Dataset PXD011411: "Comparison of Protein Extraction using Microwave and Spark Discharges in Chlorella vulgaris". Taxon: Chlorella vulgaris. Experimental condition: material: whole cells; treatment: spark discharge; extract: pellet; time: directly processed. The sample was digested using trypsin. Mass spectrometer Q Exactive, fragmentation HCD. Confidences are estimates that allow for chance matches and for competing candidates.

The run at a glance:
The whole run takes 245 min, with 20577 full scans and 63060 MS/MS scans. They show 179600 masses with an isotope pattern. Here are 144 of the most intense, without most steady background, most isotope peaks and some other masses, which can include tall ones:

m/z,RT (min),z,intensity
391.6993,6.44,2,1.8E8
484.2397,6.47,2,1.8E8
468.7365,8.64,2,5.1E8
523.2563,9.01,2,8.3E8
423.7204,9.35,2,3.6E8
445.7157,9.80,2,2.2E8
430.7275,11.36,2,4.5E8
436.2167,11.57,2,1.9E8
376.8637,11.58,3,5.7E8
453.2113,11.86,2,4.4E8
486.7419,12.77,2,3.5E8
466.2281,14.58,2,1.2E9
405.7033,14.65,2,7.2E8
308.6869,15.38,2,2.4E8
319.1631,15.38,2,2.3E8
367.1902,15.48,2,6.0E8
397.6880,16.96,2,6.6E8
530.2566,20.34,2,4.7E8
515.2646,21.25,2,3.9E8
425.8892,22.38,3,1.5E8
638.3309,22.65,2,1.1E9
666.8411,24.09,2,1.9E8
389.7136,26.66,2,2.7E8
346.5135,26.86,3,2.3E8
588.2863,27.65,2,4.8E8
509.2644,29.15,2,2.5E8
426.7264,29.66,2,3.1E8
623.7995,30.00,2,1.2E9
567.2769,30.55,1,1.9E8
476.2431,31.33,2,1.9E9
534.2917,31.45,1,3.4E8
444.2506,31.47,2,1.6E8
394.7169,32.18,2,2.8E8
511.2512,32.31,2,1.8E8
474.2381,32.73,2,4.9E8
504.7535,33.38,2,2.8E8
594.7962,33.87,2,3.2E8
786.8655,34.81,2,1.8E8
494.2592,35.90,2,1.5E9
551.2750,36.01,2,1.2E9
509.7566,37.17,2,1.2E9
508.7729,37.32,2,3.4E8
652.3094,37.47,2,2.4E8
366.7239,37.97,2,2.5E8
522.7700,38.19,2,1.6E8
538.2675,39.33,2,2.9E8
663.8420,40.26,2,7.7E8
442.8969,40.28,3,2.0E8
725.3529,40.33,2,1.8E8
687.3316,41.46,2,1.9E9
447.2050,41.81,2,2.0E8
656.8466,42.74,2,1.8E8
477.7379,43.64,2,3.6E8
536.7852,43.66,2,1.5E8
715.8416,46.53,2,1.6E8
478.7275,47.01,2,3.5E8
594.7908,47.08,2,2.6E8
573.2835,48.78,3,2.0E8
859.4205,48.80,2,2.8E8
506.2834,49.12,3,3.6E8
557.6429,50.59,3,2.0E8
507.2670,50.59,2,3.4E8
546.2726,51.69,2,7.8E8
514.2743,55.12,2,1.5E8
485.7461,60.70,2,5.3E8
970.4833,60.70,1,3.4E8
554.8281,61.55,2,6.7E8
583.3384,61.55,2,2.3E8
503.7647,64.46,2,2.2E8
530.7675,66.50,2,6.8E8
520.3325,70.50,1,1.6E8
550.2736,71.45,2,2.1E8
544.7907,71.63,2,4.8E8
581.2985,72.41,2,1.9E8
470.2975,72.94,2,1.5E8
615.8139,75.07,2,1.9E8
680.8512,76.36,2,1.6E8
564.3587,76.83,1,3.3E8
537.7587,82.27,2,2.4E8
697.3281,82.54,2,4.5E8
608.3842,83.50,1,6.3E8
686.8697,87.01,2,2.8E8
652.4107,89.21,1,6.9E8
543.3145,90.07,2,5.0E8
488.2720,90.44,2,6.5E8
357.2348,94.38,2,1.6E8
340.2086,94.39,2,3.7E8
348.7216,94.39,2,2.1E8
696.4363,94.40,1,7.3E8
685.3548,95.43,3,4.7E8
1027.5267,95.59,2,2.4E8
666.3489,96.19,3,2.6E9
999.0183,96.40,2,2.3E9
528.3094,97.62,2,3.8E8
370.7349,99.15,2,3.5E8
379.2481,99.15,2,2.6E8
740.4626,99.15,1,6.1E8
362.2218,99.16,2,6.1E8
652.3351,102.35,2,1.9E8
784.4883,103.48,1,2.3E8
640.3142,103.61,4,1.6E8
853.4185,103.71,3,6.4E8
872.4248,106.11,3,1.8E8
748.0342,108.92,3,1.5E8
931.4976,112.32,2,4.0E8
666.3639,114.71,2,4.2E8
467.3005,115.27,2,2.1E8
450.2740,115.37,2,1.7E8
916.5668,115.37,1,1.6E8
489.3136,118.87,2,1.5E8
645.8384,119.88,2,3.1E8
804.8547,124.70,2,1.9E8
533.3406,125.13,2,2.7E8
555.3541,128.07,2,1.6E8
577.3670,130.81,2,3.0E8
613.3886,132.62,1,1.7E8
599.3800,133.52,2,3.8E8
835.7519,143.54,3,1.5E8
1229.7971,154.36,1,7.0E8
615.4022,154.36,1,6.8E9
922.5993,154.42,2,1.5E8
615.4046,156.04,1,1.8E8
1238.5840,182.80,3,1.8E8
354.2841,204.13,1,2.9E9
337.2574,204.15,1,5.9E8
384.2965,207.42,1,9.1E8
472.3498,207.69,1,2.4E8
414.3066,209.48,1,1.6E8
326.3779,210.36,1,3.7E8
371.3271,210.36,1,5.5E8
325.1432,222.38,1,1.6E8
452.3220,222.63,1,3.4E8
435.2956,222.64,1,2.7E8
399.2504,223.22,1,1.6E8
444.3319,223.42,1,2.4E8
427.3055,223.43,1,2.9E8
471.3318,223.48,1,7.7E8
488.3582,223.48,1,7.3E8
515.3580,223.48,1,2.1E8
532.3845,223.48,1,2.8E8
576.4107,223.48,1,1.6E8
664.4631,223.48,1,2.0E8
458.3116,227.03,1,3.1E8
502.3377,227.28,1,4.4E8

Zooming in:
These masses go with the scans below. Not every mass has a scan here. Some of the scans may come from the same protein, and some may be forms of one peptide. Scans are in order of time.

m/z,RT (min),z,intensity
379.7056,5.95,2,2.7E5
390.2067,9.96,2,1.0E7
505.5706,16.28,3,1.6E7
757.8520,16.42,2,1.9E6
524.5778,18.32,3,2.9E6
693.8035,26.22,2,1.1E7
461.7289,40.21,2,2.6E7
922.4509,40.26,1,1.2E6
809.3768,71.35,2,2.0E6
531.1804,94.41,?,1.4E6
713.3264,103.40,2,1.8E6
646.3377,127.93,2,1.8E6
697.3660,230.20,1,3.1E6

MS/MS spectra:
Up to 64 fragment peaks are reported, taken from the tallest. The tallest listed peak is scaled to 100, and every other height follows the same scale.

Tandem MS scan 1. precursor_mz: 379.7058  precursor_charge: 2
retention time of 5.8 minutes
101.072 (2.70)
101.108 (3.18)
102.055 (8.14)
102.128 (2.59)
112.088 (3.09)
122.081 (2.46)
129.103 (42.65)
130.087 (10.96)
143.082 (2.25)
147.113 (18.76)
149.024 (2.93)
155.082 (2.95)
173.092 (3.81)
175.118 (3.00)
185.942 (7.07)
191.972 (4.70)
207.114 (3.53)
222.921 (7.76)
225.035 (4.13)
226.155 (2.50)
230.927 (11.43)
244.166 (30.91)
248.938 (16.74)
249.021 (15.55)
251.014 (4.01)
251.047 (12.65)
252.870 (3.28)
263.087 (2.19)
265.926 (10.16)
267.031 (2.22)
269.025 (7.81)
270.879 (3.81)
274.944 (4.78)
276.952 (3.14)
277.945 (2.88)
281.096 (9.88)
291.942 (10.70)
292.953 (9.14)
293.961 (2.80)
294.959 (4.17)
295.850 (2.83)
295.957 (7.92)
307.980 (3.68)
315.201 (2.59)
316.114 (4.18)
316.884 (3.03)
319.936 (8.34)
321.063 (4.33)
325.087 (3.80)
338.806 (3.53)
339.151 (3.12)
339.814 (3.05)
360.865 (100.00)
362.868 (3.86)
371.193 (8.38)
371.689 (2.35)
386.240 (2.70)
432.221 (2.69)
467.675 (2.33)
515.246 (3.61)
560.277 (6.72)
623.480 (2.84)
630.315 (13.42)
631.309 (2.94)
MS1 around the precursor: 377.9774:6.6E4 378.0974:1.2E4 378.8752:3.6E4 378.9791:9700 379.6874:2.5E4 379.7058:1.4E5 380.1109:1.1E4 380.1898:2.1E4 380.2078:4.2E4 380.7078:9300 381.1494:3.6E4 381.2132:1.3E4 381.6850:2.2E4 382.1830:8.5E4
Proposed peptides: {"KDEAAPK": "high"}
From: Uncharacterized protein (D9Q98_004452, A0A9D4TQ07)
Fragment annotation: 129.103 (y_1-H2O), 244.166 (y_2), 147.113 (y_1), 630.315 (y_6), 130.087 (y_1-NH3), 371.193 (precursor-NH3^2), 102.055 (E immonium), 515.246 (b_5), 101.108 (a_1), 386.240 (y_4), 315.201 (y_3), 226.155 (y_2-H2O)

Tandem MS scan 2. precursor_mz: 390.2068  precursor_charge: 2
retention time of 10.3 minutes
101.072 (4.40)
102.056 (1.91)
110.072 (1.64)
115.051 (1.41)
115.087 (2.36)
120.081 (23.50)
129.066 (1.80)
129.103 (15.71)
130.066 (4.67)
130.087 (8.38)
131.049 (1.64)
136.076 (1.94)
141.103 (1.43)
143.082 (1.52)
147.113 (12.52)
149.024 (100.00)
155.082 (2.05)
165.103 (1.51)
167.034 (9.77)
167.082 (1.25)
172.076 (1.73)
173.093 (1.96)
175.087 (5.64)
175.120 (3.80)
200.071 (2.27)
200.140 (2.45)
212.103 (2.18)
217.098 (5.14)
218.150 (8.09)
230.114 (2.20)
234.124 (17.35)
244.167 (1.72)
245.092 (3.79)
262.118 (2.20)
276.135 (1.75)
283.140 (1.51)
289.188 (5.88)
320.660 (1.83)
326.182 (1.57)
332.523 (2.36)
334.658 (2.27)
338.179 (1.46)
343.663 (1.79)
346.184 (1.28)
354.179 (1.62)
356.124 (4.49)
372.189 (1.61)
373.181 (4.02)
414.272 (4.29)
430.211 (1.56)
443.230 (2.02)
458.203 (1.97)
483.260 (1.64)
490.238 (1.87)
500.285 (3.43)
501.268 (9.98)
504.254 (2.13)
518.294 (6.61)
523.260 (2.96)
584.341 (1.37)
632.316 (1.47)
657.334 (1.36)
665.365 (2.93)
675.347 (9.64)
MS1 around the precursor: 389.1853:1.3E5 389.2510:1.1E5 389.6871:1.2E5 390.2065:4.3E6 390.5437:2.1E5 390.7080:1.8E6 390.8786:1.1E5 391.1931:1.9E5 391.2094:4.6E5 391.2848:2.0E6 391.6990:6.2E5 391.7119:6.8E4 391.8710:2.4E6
Proposed peptides: {"NFQTAAK": "fairly high"}
From: Uncharacterized protein (D9Q98_004452, A0A9D4TQ07)
Fragment annotation: 120.081 (F immonium), 234.124 (a_2), 129.103 (y_1-H2O), 147.113 (y_1), 501.268 (y_5-NH3), 130.087 (y_1-NH3), 218.150 (y_2), 518.294 (y_5), 289.188 (y_3), 101.072 (Q immonium), 245.092 (b_2-NH3), 500.285 (y_5-H2O), 665.365 (y_6), 200.140 (y_2-H2O), 262.118 (b_2), 372.189 (int QTAA)

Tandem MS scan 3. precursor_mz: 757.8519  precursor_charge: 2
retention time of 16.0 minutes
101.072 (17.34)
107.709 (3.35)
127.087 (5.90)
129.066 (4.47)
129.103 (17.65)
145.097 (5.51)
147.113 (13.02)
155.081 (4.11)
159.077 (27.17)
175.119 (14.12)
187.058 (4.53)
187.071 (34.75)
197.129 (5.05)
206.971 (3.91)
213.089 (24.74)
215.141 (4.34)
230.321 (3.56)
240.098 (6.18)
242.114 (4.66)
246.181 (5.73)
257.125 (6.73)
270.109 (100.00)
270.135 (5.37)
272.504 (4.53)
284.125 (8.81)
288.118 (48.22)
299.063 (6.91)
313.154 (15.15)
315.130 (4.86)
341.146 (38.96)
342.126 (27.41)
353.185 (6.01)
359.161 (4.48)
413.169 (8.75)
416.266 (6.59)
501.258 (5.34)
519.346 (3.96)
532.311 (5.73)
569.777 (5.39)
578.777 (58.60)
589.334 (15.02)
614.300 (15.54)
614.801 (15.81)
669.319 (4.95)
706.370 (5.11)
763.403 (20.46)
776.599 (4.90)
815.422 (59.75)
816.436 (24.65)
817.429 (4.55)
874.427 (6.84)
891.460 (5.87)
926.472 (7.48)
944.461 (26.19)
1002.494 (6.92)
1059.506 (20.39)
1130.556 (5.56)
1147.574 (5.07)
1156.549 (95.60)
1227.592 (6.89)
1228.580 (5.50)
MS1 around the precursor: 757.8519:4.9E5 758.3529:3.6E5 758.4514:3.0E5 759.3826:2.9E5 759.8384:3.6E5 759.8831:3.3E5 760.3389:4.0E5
Proposed peptides: {"DATAPDEPEGEQKK": "high"}
From: Uncharacterized protein (D9Q98_004452, A0A9D4TQ07)
Fragment annotation: 270.109 (b_3-H2O), 1156.549 (y_10), 815.422 (y_7), 578.777 (y_10^2), 288.118 (b_3), 341.146 (b_4-H2O), 187.071 (b_2), 159.077 (a_2), 944.461 (y_8), 213.089 (int PD), 1059.506 (y_9), 129.103 (y_1-H2O), 101.072 (Q immonium), 614.801 (y_11^2 13C), 614.300 (y_11^2), 589.334 (y_5), 147.113 (y_1), 284.125 (int APD), 413.169 (int APDE), 926.472 (y_8-H2O), 1227.592 (y_11), 532.311 (y_4), 569.777 (y_10-H2O^2), 669.319 (int PEGEQK), 315.130 (int GEQ), 359.161 (b_4)

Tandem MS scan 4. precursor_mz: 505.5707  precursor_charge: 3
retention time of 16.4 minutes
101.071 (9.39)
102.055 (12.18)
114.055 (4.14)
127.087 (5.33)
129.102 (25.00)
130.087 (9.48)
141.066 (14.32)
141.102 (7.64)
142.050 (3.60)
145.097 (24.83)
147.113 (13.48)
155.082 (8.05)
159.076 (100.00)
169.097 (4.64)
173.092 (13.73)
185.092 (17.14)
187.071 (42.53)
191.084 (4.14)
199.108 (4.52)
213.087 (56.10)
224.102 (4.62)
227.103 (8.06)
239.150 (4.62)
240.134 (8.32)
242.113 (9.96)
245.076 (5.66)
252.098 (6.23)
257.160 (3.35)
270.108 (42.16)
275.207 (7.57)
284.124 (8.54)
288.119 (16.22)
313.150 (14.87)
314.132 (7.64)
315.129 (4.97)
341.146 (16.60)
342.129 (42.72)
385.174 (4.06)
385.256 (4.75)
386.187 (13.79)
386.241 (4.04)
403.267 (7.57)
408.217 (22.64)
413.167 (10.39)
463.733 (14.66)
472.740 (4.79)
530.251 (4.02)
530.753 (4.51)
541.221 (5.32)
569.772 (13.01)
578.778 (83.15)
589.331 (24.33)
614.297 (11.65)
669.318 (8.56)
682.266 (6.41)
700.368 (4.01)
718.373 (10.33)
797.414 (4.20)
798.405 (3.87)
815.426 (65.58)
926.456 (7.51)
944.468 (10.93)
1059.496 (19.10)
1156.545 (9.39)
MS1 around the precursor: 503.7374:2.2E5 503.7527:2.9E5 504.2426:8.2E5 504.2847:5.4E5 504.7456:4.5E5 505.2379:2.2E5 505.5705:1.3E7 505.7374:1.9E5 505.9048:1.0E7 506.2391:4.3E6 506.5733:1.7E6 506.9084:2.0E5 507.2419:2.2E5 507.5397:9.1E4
The same neutral mass as scan 3, at another charge and at about the same time. The peaks in common include scan 3's y_1, y_5, y_7, y_8, y_9, y_10, y_10^2 and y_11^2.
Proposed peptides: {"DATAPDEPEGEQKK": "high"}
From: Uncharacterized protein (D9Q98_004452, A0A9D4TQ07)
Fragment annotation: 159.076 (a_2), 578.778 (y_10^2), 815.426 (y_7), 213.087 (int PD), 342.129 (int PDE), 187.071 (b_2), 270.108 (b_3-H2O), 129.102 (y_1-H2O), 145.097 (int AT-CO), 589.331 (y_5), 408.217 (y_7^2), 1059.496 (y_9), 185.092 (int PD-CO), 341.146 (b_4-H2O), 288.119 (b_3), 463.733 (y_8-H2O^2), 173.092 (int AT), 147.113 (y_1), 569.772 (y_10-H2O^2), 102.055 (E immonium), 614.297 (y_11^2), 944.468 (y_8), 413.167 (int APDE), 718.373 (y_6), 130.087 (y_1-NH3), 101.071 (Q immonium), 1156.545 (y_10), 669.318 (int PEGEQK), 284.124 (int APD), 227.103 (int EP), 155.082 (int AT-H2O), 141.102 (int AP-CO), 275.207 (y_2), 403.267 (y_3), 926.456 (y_8-H2O), 682.266 (b_7-H2O), 245.076 (int DE), 315.129 (int GEQ), 472.740 (y_8^2), 385.256 (y_3-H2O), 169.097 (int AP), 199.108 (int EP-CO), 530.753 (y_9^2 13C), 797.414 (y_7-H2O), 385.174 (int TAPD), 386.241 (y_3-NH3), 530.251 (y_9^2), 700.368 (y_6-H2O), 798.405 (y_7-NH3), 257.160 (int QK)

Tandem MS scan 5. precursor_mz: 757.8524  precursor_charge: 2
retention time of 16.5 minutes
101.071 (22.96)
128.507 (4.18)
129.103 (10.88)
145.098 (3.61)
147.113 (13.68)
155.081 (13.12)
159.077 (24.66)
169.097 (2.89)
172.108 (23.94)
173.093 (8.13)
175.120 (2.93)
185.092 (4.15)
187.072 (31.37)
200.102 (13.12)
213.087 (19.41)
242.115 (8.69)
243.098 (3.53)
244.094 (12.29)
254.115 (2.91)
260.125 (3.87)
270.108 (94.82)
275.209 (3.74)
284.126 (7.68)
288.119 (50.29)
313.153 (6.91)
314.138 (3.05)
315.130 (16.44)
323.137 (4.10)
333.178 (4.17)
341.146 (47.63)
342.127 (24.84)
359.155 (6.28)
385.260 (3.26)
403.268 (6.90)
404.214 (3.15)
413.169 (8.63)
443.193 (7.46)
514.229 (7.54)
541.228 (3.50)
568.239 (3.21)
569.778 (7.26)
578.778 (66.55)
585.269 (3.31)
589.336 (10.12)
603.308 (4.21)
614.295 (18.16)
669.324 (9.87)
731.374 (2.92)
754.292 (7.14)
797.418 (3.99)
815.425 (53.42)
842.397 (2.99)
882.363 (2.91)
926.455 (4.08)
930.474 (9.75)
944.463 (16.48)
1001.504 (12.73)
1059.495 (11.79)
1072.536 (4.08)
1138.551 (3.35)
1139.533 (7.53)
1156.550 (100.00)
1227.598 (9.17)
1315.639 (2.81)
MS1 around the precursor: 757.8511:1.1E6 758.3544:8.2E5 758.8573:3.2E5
Same neutral mass as scan 4, at another charge and at about the same time. Shared peaks include scan 4's y_3, y_5, y_7, y_8, y_9, y_10, y_10^2 and y_11^2.
Proposed peptides: {"DATAPDEPEGEQKK": "high"}
From: Uncharacterized protein (D9Q98_004452, A0A9D4TQ07)
Fragment annotation: 1156.550 (y_10), 270.108 (b_3-H2O), 578.778 (y_10^2), 815.425 (y_7), 288.119 (b_3), 341.146 (b_4-H2O), 187.072 (b_2), 342.127 (int PDE), 159.077 (a_2), 101.071 (Q immonium), 213.087 (int PD), 614.295 (y_11^2), 944.463 (y_8), 315.130 (int GEQ), 147.113 (y_1), 155.081 (int AT-H2O), 1059.495 (y_9), 129.103 (y_1-H2O), 589.336 (y_5), 669.324 (int PEGEQK), 1227.598 (y_11), 413.169 (int APDE), 173.093 (int AT), 284.126 (int APD), 1139.533 (y_10-NH3), 569.778 (y_10-H2O^2), 403.268 (y_3), 359.155 (b_4), 185.092 (int PD-CO), 926.455 (y_8-H2O), 797.418 (y_7-H2O), 260.125 (a_3), 275.209 (y_2), 145.098 (int AT-CO), 541.228 (int PEGEQ), 1138.551 (y_10-H2O), 169.097 (int AP)

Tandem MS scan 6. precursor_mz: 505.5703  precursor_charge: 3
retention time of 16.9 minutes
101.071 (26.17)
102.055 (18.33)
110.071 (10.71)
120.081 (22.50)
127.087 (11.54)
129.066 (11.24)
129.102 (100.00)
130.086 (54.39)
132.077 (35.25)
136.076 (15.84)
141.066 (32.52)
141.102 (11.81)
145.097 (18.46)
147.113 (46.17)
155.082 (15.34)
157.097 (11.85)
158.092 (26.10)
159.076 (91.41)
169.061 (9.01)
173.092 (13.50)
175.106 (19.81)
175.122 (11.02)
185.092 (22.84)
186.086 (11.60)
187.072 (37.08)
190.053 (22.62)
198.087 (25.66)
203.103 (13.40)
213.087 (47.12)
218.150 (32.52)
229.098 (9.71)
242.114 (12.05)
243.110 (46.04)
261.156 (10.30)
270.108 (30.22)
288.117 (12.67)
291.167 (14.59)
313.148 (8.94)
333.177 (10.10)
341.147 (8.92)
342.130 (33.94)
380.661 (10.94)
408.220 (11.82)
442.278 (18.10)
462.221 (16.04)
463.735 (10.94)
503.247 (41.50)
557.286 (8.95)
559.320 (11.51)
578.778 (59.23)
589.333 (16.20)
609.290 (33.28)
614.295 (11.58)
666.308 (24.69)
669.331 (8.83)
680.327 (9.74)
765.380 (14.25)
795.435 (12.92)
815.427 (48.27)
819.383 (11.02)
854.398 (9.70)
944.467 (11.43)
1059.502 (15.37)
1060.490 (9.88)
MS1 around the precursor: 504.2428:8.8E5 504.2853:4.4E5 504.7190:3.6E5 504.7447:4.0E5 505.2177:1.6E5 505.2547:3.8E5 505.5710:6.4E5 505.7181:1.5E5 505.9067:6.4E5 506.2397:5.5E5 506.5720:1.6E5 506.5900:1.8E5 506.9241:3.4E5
Same neutral mass as scan 3, at another charge. Recurring here: that scan's b_3, y_1, y_5, y_7, y_8, y_9, y_10^2 and y_11^2.
Proposed peptides: {"DATAPDEPEGEQKK": "high"}
From: Uncharacterized protein (D9Q98_004452, A0A9D4TQ07)
Fragment annotation: 129.102 (y_1-H2O), 159.076 (a_2), 578.778 (y_10^2), 130.086 (y_1-NH3), 815.427 (y_7), 147.113 (y_1), 187.072 (b_2), 342.130 (int PDE), 270.108 (b_3-H2O), 101.071 (Q immonium), 102.055 (E immonium), 589.333 (y_5), 1059.502 (y_9), 288.117 (b_3), 408.220 (y_7^2), 614.295 (y_11^2), 944.467 (y_8), 463.735 (y_8-H2O^2), 169.061 (b_2-H2O), 341.147 (b_4-H2O)

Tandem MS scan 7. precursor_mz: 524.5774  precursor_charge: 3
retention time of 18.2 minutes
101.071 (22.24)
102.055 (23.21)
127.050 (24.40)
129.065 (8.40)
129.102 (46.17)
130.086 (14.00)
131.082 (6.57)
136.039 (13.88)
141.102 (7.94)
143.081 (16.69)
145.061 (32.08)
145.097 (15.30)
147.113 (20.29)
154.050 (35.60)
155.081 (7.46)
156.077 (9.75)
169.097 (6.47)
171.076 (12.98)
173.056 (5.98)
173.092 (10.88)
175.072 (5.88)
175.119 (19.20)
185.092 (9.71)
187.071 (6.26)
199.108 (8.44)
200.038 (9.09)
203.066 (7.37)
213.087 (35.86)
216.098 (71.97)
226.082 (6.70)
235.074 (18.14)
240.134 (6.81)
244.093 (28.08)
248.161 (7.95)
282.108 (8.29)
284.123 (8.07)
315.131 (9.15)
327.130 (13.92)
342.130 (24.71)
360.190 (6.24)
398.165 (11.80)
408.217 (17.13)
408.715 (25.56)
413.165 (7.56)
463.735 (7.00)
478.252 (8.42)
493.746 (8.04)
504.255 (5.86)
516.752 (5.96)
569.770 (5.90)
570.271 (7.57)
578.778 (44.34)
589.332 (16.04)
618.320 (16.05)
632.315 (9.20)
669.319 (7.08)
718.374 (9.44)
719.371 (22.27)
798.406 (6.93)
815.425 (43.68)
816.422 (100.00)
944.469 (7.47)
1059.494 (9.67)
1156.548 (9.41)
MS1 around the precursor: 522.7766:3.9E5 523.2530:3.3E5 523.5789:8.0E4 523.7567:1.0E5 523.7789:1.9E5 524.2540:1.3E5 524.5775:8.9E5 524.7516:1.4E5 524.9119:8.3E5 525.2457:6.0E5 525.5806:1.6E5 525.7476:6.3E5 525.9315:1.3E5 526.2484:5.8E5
Against scan 4, the neutral mass is about 57.02 Da heavier. The peaks in common include scan 4's y_5, y_6, y_7, y_7^2, y_8, y_9, y_10 and y_10^2. Moved by the same mass: that scan's b_2 to 244.093.
Proposed peptides: {"[+57.0215]-DATAPDEPEGEQKK": "medium", "D[+57.0215]ATAPDEPEGEQKK": "very low"}
Positional isomers that this scan does not fully resolve.
From: Uncharacterized protein (D9Q98_004452, A0A9D4TQ07)
Fragment annotation (top candidate): 216.098 (a_2), 129.102 (y_1-H2O), 578.778 (y_10^2), 815.425 (y_7), 145.061 (a_1), 244.093 (b_2), 342.130 (int PDE), 102.055 (E immonium), 101.071 (Q immonium), 147.113 (y_1), 408.217 (y_7^2), 589.332 (y_5), 130.086 (y_1-NH3), 327.130 (b_3-H2O), 398.165 (b_4-H2O), 1059.494 (y_9), 718.374 (y_6), 1156.548 (y_10), 315.131 (int GEQ), 284.123 (int APD), 570.271 (y_10-H2O^2 13C), 413.165 (int APDE), 944.469 (y_8), 669.319 (int PEGEQK), 463.735 (y_8-H2O^2), 798.406 (y_7-NH3), 226.082 (b_2-H2O), 173.056 (b_1), 569.770 (y_10-H2O^2)

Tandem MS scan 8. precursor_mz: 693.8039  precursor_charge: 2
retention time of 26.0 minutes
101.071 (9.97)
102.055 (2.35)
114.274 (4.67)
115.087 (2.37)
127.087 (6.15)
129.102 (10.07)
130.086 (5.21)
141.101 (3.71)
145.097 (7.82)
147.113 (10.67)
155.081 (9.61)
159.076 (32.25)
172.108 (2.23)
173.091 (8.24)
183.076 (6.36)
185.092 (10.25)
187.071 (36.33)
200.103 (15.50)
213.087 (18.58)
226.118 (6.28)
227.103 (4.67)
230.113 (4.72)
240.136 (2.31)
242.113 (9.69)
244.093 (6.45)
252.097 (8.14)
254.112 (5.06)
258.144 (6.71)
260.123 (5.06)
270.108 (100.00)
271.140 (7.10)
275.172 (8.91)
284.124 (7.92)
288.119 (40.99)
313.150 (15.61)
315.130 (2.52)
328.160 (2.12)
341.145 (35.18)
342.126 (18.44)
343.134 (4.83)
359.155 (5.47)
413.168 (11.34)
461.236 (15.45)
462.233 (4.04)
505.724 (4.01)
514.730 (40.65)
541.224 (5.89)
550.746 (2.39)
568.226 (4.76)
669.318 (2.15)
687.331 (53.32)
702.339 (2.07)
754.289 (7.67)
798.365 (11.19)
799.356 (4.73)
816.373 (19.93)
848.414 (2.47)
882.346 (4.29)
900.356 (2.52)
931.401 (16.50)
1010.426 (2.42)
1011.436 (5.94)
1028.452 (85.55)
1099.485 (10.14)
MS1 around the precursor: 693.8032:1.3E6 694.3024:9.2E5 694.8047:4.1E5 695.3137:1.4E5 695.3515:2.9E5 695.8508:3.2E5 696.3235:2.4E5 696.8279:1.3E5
Relative to scan 6, this peptide measures about 128.10 Da lighter. The peaks in common include that scan's b_2, b_3 and y_1. Shifted by that mass, divided by the ion's charge: that scan's y_5 to 461.236 (y_4 here), y_7 to 687.331 (y_6 here), y_8 to 816.373 (y_7 here), y_9 to 931.401 (y_8 here), y_10^2 to 514.730 (y_9^2 here).
Proposed peptides: {"DATAPDEPEGEQK": "high"}
From: Uncharacterized protein (D9Q98_004452, A0A9D4TQ07)
Fragment annotation: 270.108 (b_3-H2O), 1028.452 (y_9), 687.331 (y_6), 288.119 (b_3), 514.730 (y_9^2), 187.071 (b_2), 341.145 (b_4-H2O), 159.076 (a_2), 816.373 (y_7), 213.087 (int PD), 931.401 (y_8), 461.236 (y_4), 413.168 (int APDE), 798.365 (y_7-H2O), 147.113 (y_1), 185.092 (int PD-CO), 1099.485 (y_10), 129.102 (y_1-H2O), 101.071 (Q immonium), 155.081 (int AT-H2O), 275.172 (y_2), 173.091 (int AT), 284.124 (int APD), 145.097 (int AT-CO), 258.144 (y_2-NH3), 541.224 (int PEGEQ), 359.155 (b_4), 130.086 (y_1-NH3), 260.123 (a_3), 568.226 (int PDEPE), 227.103 (int EP), 505.724 (y_9-H2O^2), 315.130 (int GEQ), 102.055 (E immonium), 669.318 (y_6-H2O)

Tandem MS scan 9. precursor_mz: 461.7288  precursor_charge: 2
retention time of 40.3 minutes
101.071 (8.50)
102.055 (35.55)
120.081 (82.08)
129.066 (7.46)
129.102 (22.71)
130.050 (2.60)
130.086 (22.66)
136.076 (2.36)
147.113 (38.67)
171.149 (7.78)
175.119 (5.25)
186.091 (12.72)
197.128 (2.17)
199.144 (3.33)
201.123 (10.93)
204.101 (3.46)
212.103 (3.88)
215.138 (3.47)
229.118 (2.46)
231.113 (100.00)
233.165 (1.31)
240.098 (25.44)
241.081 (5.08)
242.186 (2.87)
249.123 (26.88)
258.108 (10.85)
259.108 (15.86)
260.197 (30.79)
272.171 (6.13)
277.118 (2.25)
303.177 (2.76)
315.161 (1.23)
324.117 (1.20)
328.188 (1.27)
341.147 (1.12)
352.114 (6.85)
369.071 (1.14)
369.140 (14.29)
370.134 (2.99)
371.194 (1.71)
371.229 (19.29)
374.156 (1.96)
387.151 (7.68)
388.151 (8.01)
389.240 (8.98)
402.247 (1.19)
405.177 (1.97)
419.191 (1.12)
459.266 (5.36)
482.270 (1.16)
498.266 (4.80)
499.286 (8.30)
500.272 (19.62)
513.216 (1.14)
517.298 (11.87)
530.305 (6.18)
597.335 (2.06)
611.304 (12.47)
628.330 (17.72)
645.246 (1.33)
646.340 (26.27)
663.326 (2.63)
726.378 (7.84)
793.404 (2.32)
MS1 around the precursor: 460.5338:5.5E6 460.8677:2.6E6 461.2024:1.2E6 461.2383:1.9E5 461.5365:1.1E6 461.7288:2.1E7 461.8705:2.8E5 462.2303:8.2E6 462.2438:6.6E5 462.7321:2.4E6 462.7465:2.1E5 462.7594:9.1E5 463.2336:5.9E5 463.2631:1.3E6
Proposed peptides: {"EFEQELK": "high"}
From: Uncharacterized protein (D9Q98_004452, A0A9D4TQ07)
Fragment annotation: 120.081 (F immonium), 147.113 (y_1), 102.055 (a_1), 260.197 (y_2), 249.123 (a_2), 646.340 (y_5), 240.098 (int EQ-H2O), 129.102 (y_1-H2O), 130.086 (y_1-NH3), 500.272 (y_4-NH3), 371.229 (y_3-H2O), 628.330 (y_5-H2O), 259.108 (b_2-H2O), 369.140 (int EQE-H2O), 517.298 (y_4), 258.108 (int EQ), 389.240 (y_3), 101.071 (Q immonium), 499.286 (y_4-H2O), 388.151 (b_3-H2O), 387.151 (int EQE), 242.186 (y_2-H2O), 793.404 (y_6), 277.118 (b_2), 405.177 (int FEQ), 371.194 (int QEL), 645.246 (b_5-H2O), 315.161 (y_5-NH3^2)

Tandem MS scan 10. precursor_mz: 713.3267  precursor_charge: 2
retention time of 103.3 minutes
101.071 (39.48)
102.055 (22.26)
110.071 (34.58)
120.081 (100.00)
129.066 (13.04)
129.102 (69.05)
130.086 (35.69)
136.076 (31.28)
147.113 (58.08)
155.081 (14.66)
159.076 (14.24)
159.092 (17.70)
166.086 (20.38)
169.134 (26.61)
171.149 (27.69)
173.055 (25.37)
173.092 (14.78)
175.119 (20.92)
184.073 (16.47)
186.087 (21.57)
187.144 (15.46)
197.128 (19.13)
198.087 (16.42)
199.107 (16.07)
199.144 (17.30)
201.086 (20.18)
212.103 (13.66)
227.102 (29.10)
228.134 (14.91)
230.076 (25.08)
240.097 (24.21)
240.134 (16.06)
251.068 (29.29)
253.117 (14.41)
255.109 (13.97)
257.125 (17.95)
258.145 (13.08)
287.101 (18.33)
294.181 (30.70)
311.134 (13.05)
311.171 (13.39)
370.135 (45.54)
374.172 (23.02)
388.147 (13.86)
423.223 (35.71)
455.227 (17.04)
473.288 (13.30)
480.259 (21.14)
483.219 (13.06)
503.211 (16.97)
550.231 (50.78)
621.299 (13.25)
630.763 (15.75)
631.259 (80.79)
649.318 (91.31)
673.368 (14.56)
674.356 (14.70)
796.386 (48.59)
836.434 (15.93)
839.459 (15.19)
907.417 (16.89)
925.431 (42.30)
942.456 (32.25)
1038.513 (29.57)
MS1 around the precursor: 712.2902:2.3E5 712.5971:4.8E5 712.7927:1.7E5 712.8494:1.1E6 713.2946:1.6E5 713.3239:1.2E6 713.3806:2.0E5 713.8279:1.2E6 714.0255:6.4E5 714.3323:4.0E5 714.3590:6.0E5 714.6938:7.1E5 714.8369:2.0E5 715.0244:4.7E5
Proposed peptides: {"DGGGTIEFPEFEK": "high"}
From: EF-hand domain-containing protein (D9Q98_008522, A0A9D4TIB3)
Fragment annotation: 120.081 (F immonium), 649.318 (y_5), 129.102 (y_1-H2O), 147.113 (y_1), 796.386 (y_6), 370.135 (b_5-H2O), 925.431 (y_7), 423.223 (y_3), 130.086 (y_1-NH3), 1038.513 (y_8), 173.055 (b_2), 230.076 (b_3), 374.172 (int EFP), 102.055 (E immonium), 287.101 (b_4), 503.211 (int EFPE), 907.417 (y_7-H2O), 388.147 (b_5), 258.145 (y_2-H2O), 483.219 (b_6-H2O)

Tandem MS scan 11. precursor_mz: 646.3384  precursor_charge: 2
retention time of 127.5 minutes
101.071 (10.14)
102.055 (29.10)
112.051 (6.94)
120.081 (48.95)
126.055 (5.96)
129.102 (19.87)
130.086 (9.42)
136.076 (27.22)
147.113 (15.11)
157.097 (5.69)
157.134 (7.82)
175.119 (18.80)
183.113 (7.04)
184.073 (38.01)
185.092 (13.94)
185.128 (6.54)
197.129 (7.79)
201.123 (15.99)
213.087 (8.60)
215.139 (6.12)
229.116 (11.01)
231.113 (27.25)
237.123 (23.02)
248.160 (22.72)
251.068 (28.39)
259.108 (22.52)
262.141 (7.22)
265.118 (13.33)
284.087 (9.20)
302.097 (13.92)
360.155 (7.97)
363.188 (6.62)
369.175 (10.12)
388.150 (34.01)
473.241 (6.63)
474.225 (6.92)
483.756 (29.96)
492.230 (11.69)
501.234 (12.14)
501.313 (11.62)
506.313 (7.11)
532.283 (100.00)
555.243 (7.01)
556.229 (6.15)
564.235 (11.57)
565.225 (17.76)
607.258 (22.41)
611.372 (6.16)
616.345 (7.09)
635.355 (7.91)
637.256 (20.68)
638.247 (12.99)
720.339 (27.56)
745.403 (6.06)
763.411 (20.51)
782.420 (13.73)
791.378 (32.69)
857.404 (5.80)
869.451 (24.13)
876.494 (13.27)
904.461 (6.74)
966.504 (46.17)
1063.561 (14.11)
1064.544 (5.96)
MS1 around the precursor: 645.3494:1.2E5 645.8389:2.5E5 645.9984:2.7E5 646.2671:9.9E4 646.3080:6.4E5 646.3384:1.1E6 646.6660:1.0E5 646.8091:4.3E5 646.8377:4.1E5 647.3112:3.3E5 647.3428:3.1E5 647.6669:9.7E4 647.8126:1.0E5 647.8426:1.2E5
Proposed peptides: {"LDPPSFEALFR": "high"}
From: EF-hand domain-containing protein (D9Q98_008522, A0A9D4TIB3)
Fragment annotation: 532.283 (y_9^2), 120.081 (F immonium), 966.504 (y_8), 483.756 (y_8^2), 102.055 (E immonium), 869.451 (y_7), 175.119 (y_1), 201.123 (a_2), 1063.561 (y_9), 782.420 (y_6), 229.116 (b_2), 635.355 (y_5), 506.313 (y_4), 857.404 (b_8)

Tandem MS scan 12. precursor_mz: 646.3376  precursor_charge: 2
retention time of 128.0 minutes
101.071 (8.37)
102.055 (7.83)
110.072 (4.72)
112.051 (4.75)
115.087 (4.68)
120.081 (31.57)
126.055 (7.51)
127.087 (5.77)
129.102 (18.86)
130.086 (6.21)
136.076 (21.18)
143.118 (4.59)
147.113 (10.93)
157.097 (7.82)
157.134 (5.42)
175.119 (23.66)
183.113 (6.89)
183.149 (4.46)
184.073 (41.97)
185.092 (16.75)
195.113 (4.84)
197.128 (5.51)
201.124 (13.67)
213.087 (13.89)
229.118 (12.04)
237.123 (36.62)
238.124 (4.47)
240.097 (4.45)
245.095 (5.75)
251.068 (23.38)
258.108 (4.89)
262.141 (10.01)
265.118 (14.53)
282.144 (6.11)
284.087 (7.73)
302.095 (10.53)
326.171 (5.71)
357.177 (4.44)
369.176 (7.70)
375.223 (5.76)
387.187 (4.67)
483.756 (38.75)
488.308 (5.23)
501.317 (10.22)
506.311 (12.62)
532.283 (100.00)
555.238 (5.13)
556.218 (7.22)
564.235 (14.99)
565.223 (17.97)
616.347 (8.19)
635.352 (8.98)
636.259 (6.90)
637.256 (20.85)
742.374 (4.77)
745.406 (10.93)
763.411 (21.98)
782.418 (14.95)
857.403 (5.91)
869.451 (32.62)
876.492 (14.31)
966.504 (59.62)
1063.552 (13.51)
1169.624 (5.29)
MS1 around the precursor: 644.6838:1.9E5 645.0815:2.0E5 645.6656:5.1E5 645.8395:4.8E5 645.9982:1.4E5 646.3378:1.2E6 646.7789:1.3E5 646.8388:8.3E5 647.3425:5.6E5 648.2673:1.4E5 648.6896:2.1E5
Same precursor as scan 11. Recurring here: that scan's y_4, y_5, y_6, y_7, y_8, y_8^2, y_9 and y_9^2.
Proposed peptides: {"LDPPSFEALFR": "high"}
From: EF-hand domain-containing protein (D9Q98_008522, A0A9D4TIB3)
Fragment annotation: 532.283 (y_9^2), 966.504 (y_8), 483.756 (y_8^2), 869.451 (y_7), 120.081 (F immonium), 175.119 (y_1), 185.092 (int PS), 782.418 (y_6), 213.087 (int DP), 201.124 (a_2), 1063.552 (y_9), 506.311 (y_4), 229.118 (b_2), 635.352 (y_5), 102.055 (E immonium), 157.097 (int PS-CO), 282.144 (int PPS), 857.403 (b_8), 326.171 (b_3), 195.113 (int PP)

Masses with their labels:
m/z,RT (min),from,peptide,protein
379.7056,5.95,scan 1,KDEAAPK,Uncharacterized protein (A0A9D4TQ07)
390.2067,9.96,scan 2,NFQTAAK,Uncharacterized protein (A0A9D4TQ07)
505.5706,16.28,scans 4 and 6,DATAPDEPEGEQKK,Uncharacterized protein (A0A9D4TQ07)
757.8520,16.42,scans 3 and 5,DATAPDEPEGEQKK,Uncharacterized protein (A0A9D4TQ07)
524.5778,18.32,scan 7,[+57.0215]-DATAPDEPEGEQKK (site uncertain),Uncharacterized protein (A0A9D4TQ07)
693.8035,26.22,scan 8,DATAPDEPEGEQK,Uncharacterized protein (A0A9D4TQ07)
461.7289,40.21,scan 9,EFEQELK,Uncharacterized protein (A0A9D4TQ07)
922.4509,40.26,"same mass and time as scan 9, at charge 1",EFEQELK,Uncharacterized protein (A0A9D4TQ07)
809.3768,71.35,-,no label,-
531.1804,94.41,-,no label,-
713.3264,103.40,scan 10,DGGGTIEFPEFEK,EF-hand domain-containing protein (A0A9D4TIB3)
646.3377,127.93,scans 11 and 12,LDPPSFEALFR,EF-hand domain-containing protein (A0A9D4TIB3)
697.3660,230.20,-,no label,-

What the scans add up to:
- Scans 1, 2, 3, 4, 5, 6, 7, 8 and 9: 5 peptides of Uncharacterized protein (D9Q98_004452, A0A9D4TQ07). These scans cover residues 92-119 and 127-133 of its 134 residues.
- Scans 10, 11 and 12: 2 peptides of EF-hand domain-containing protein (D9Q98_008522, A0A9D4TIB3). These scans cover residues 53-65 and 106-116 of its 171 residues.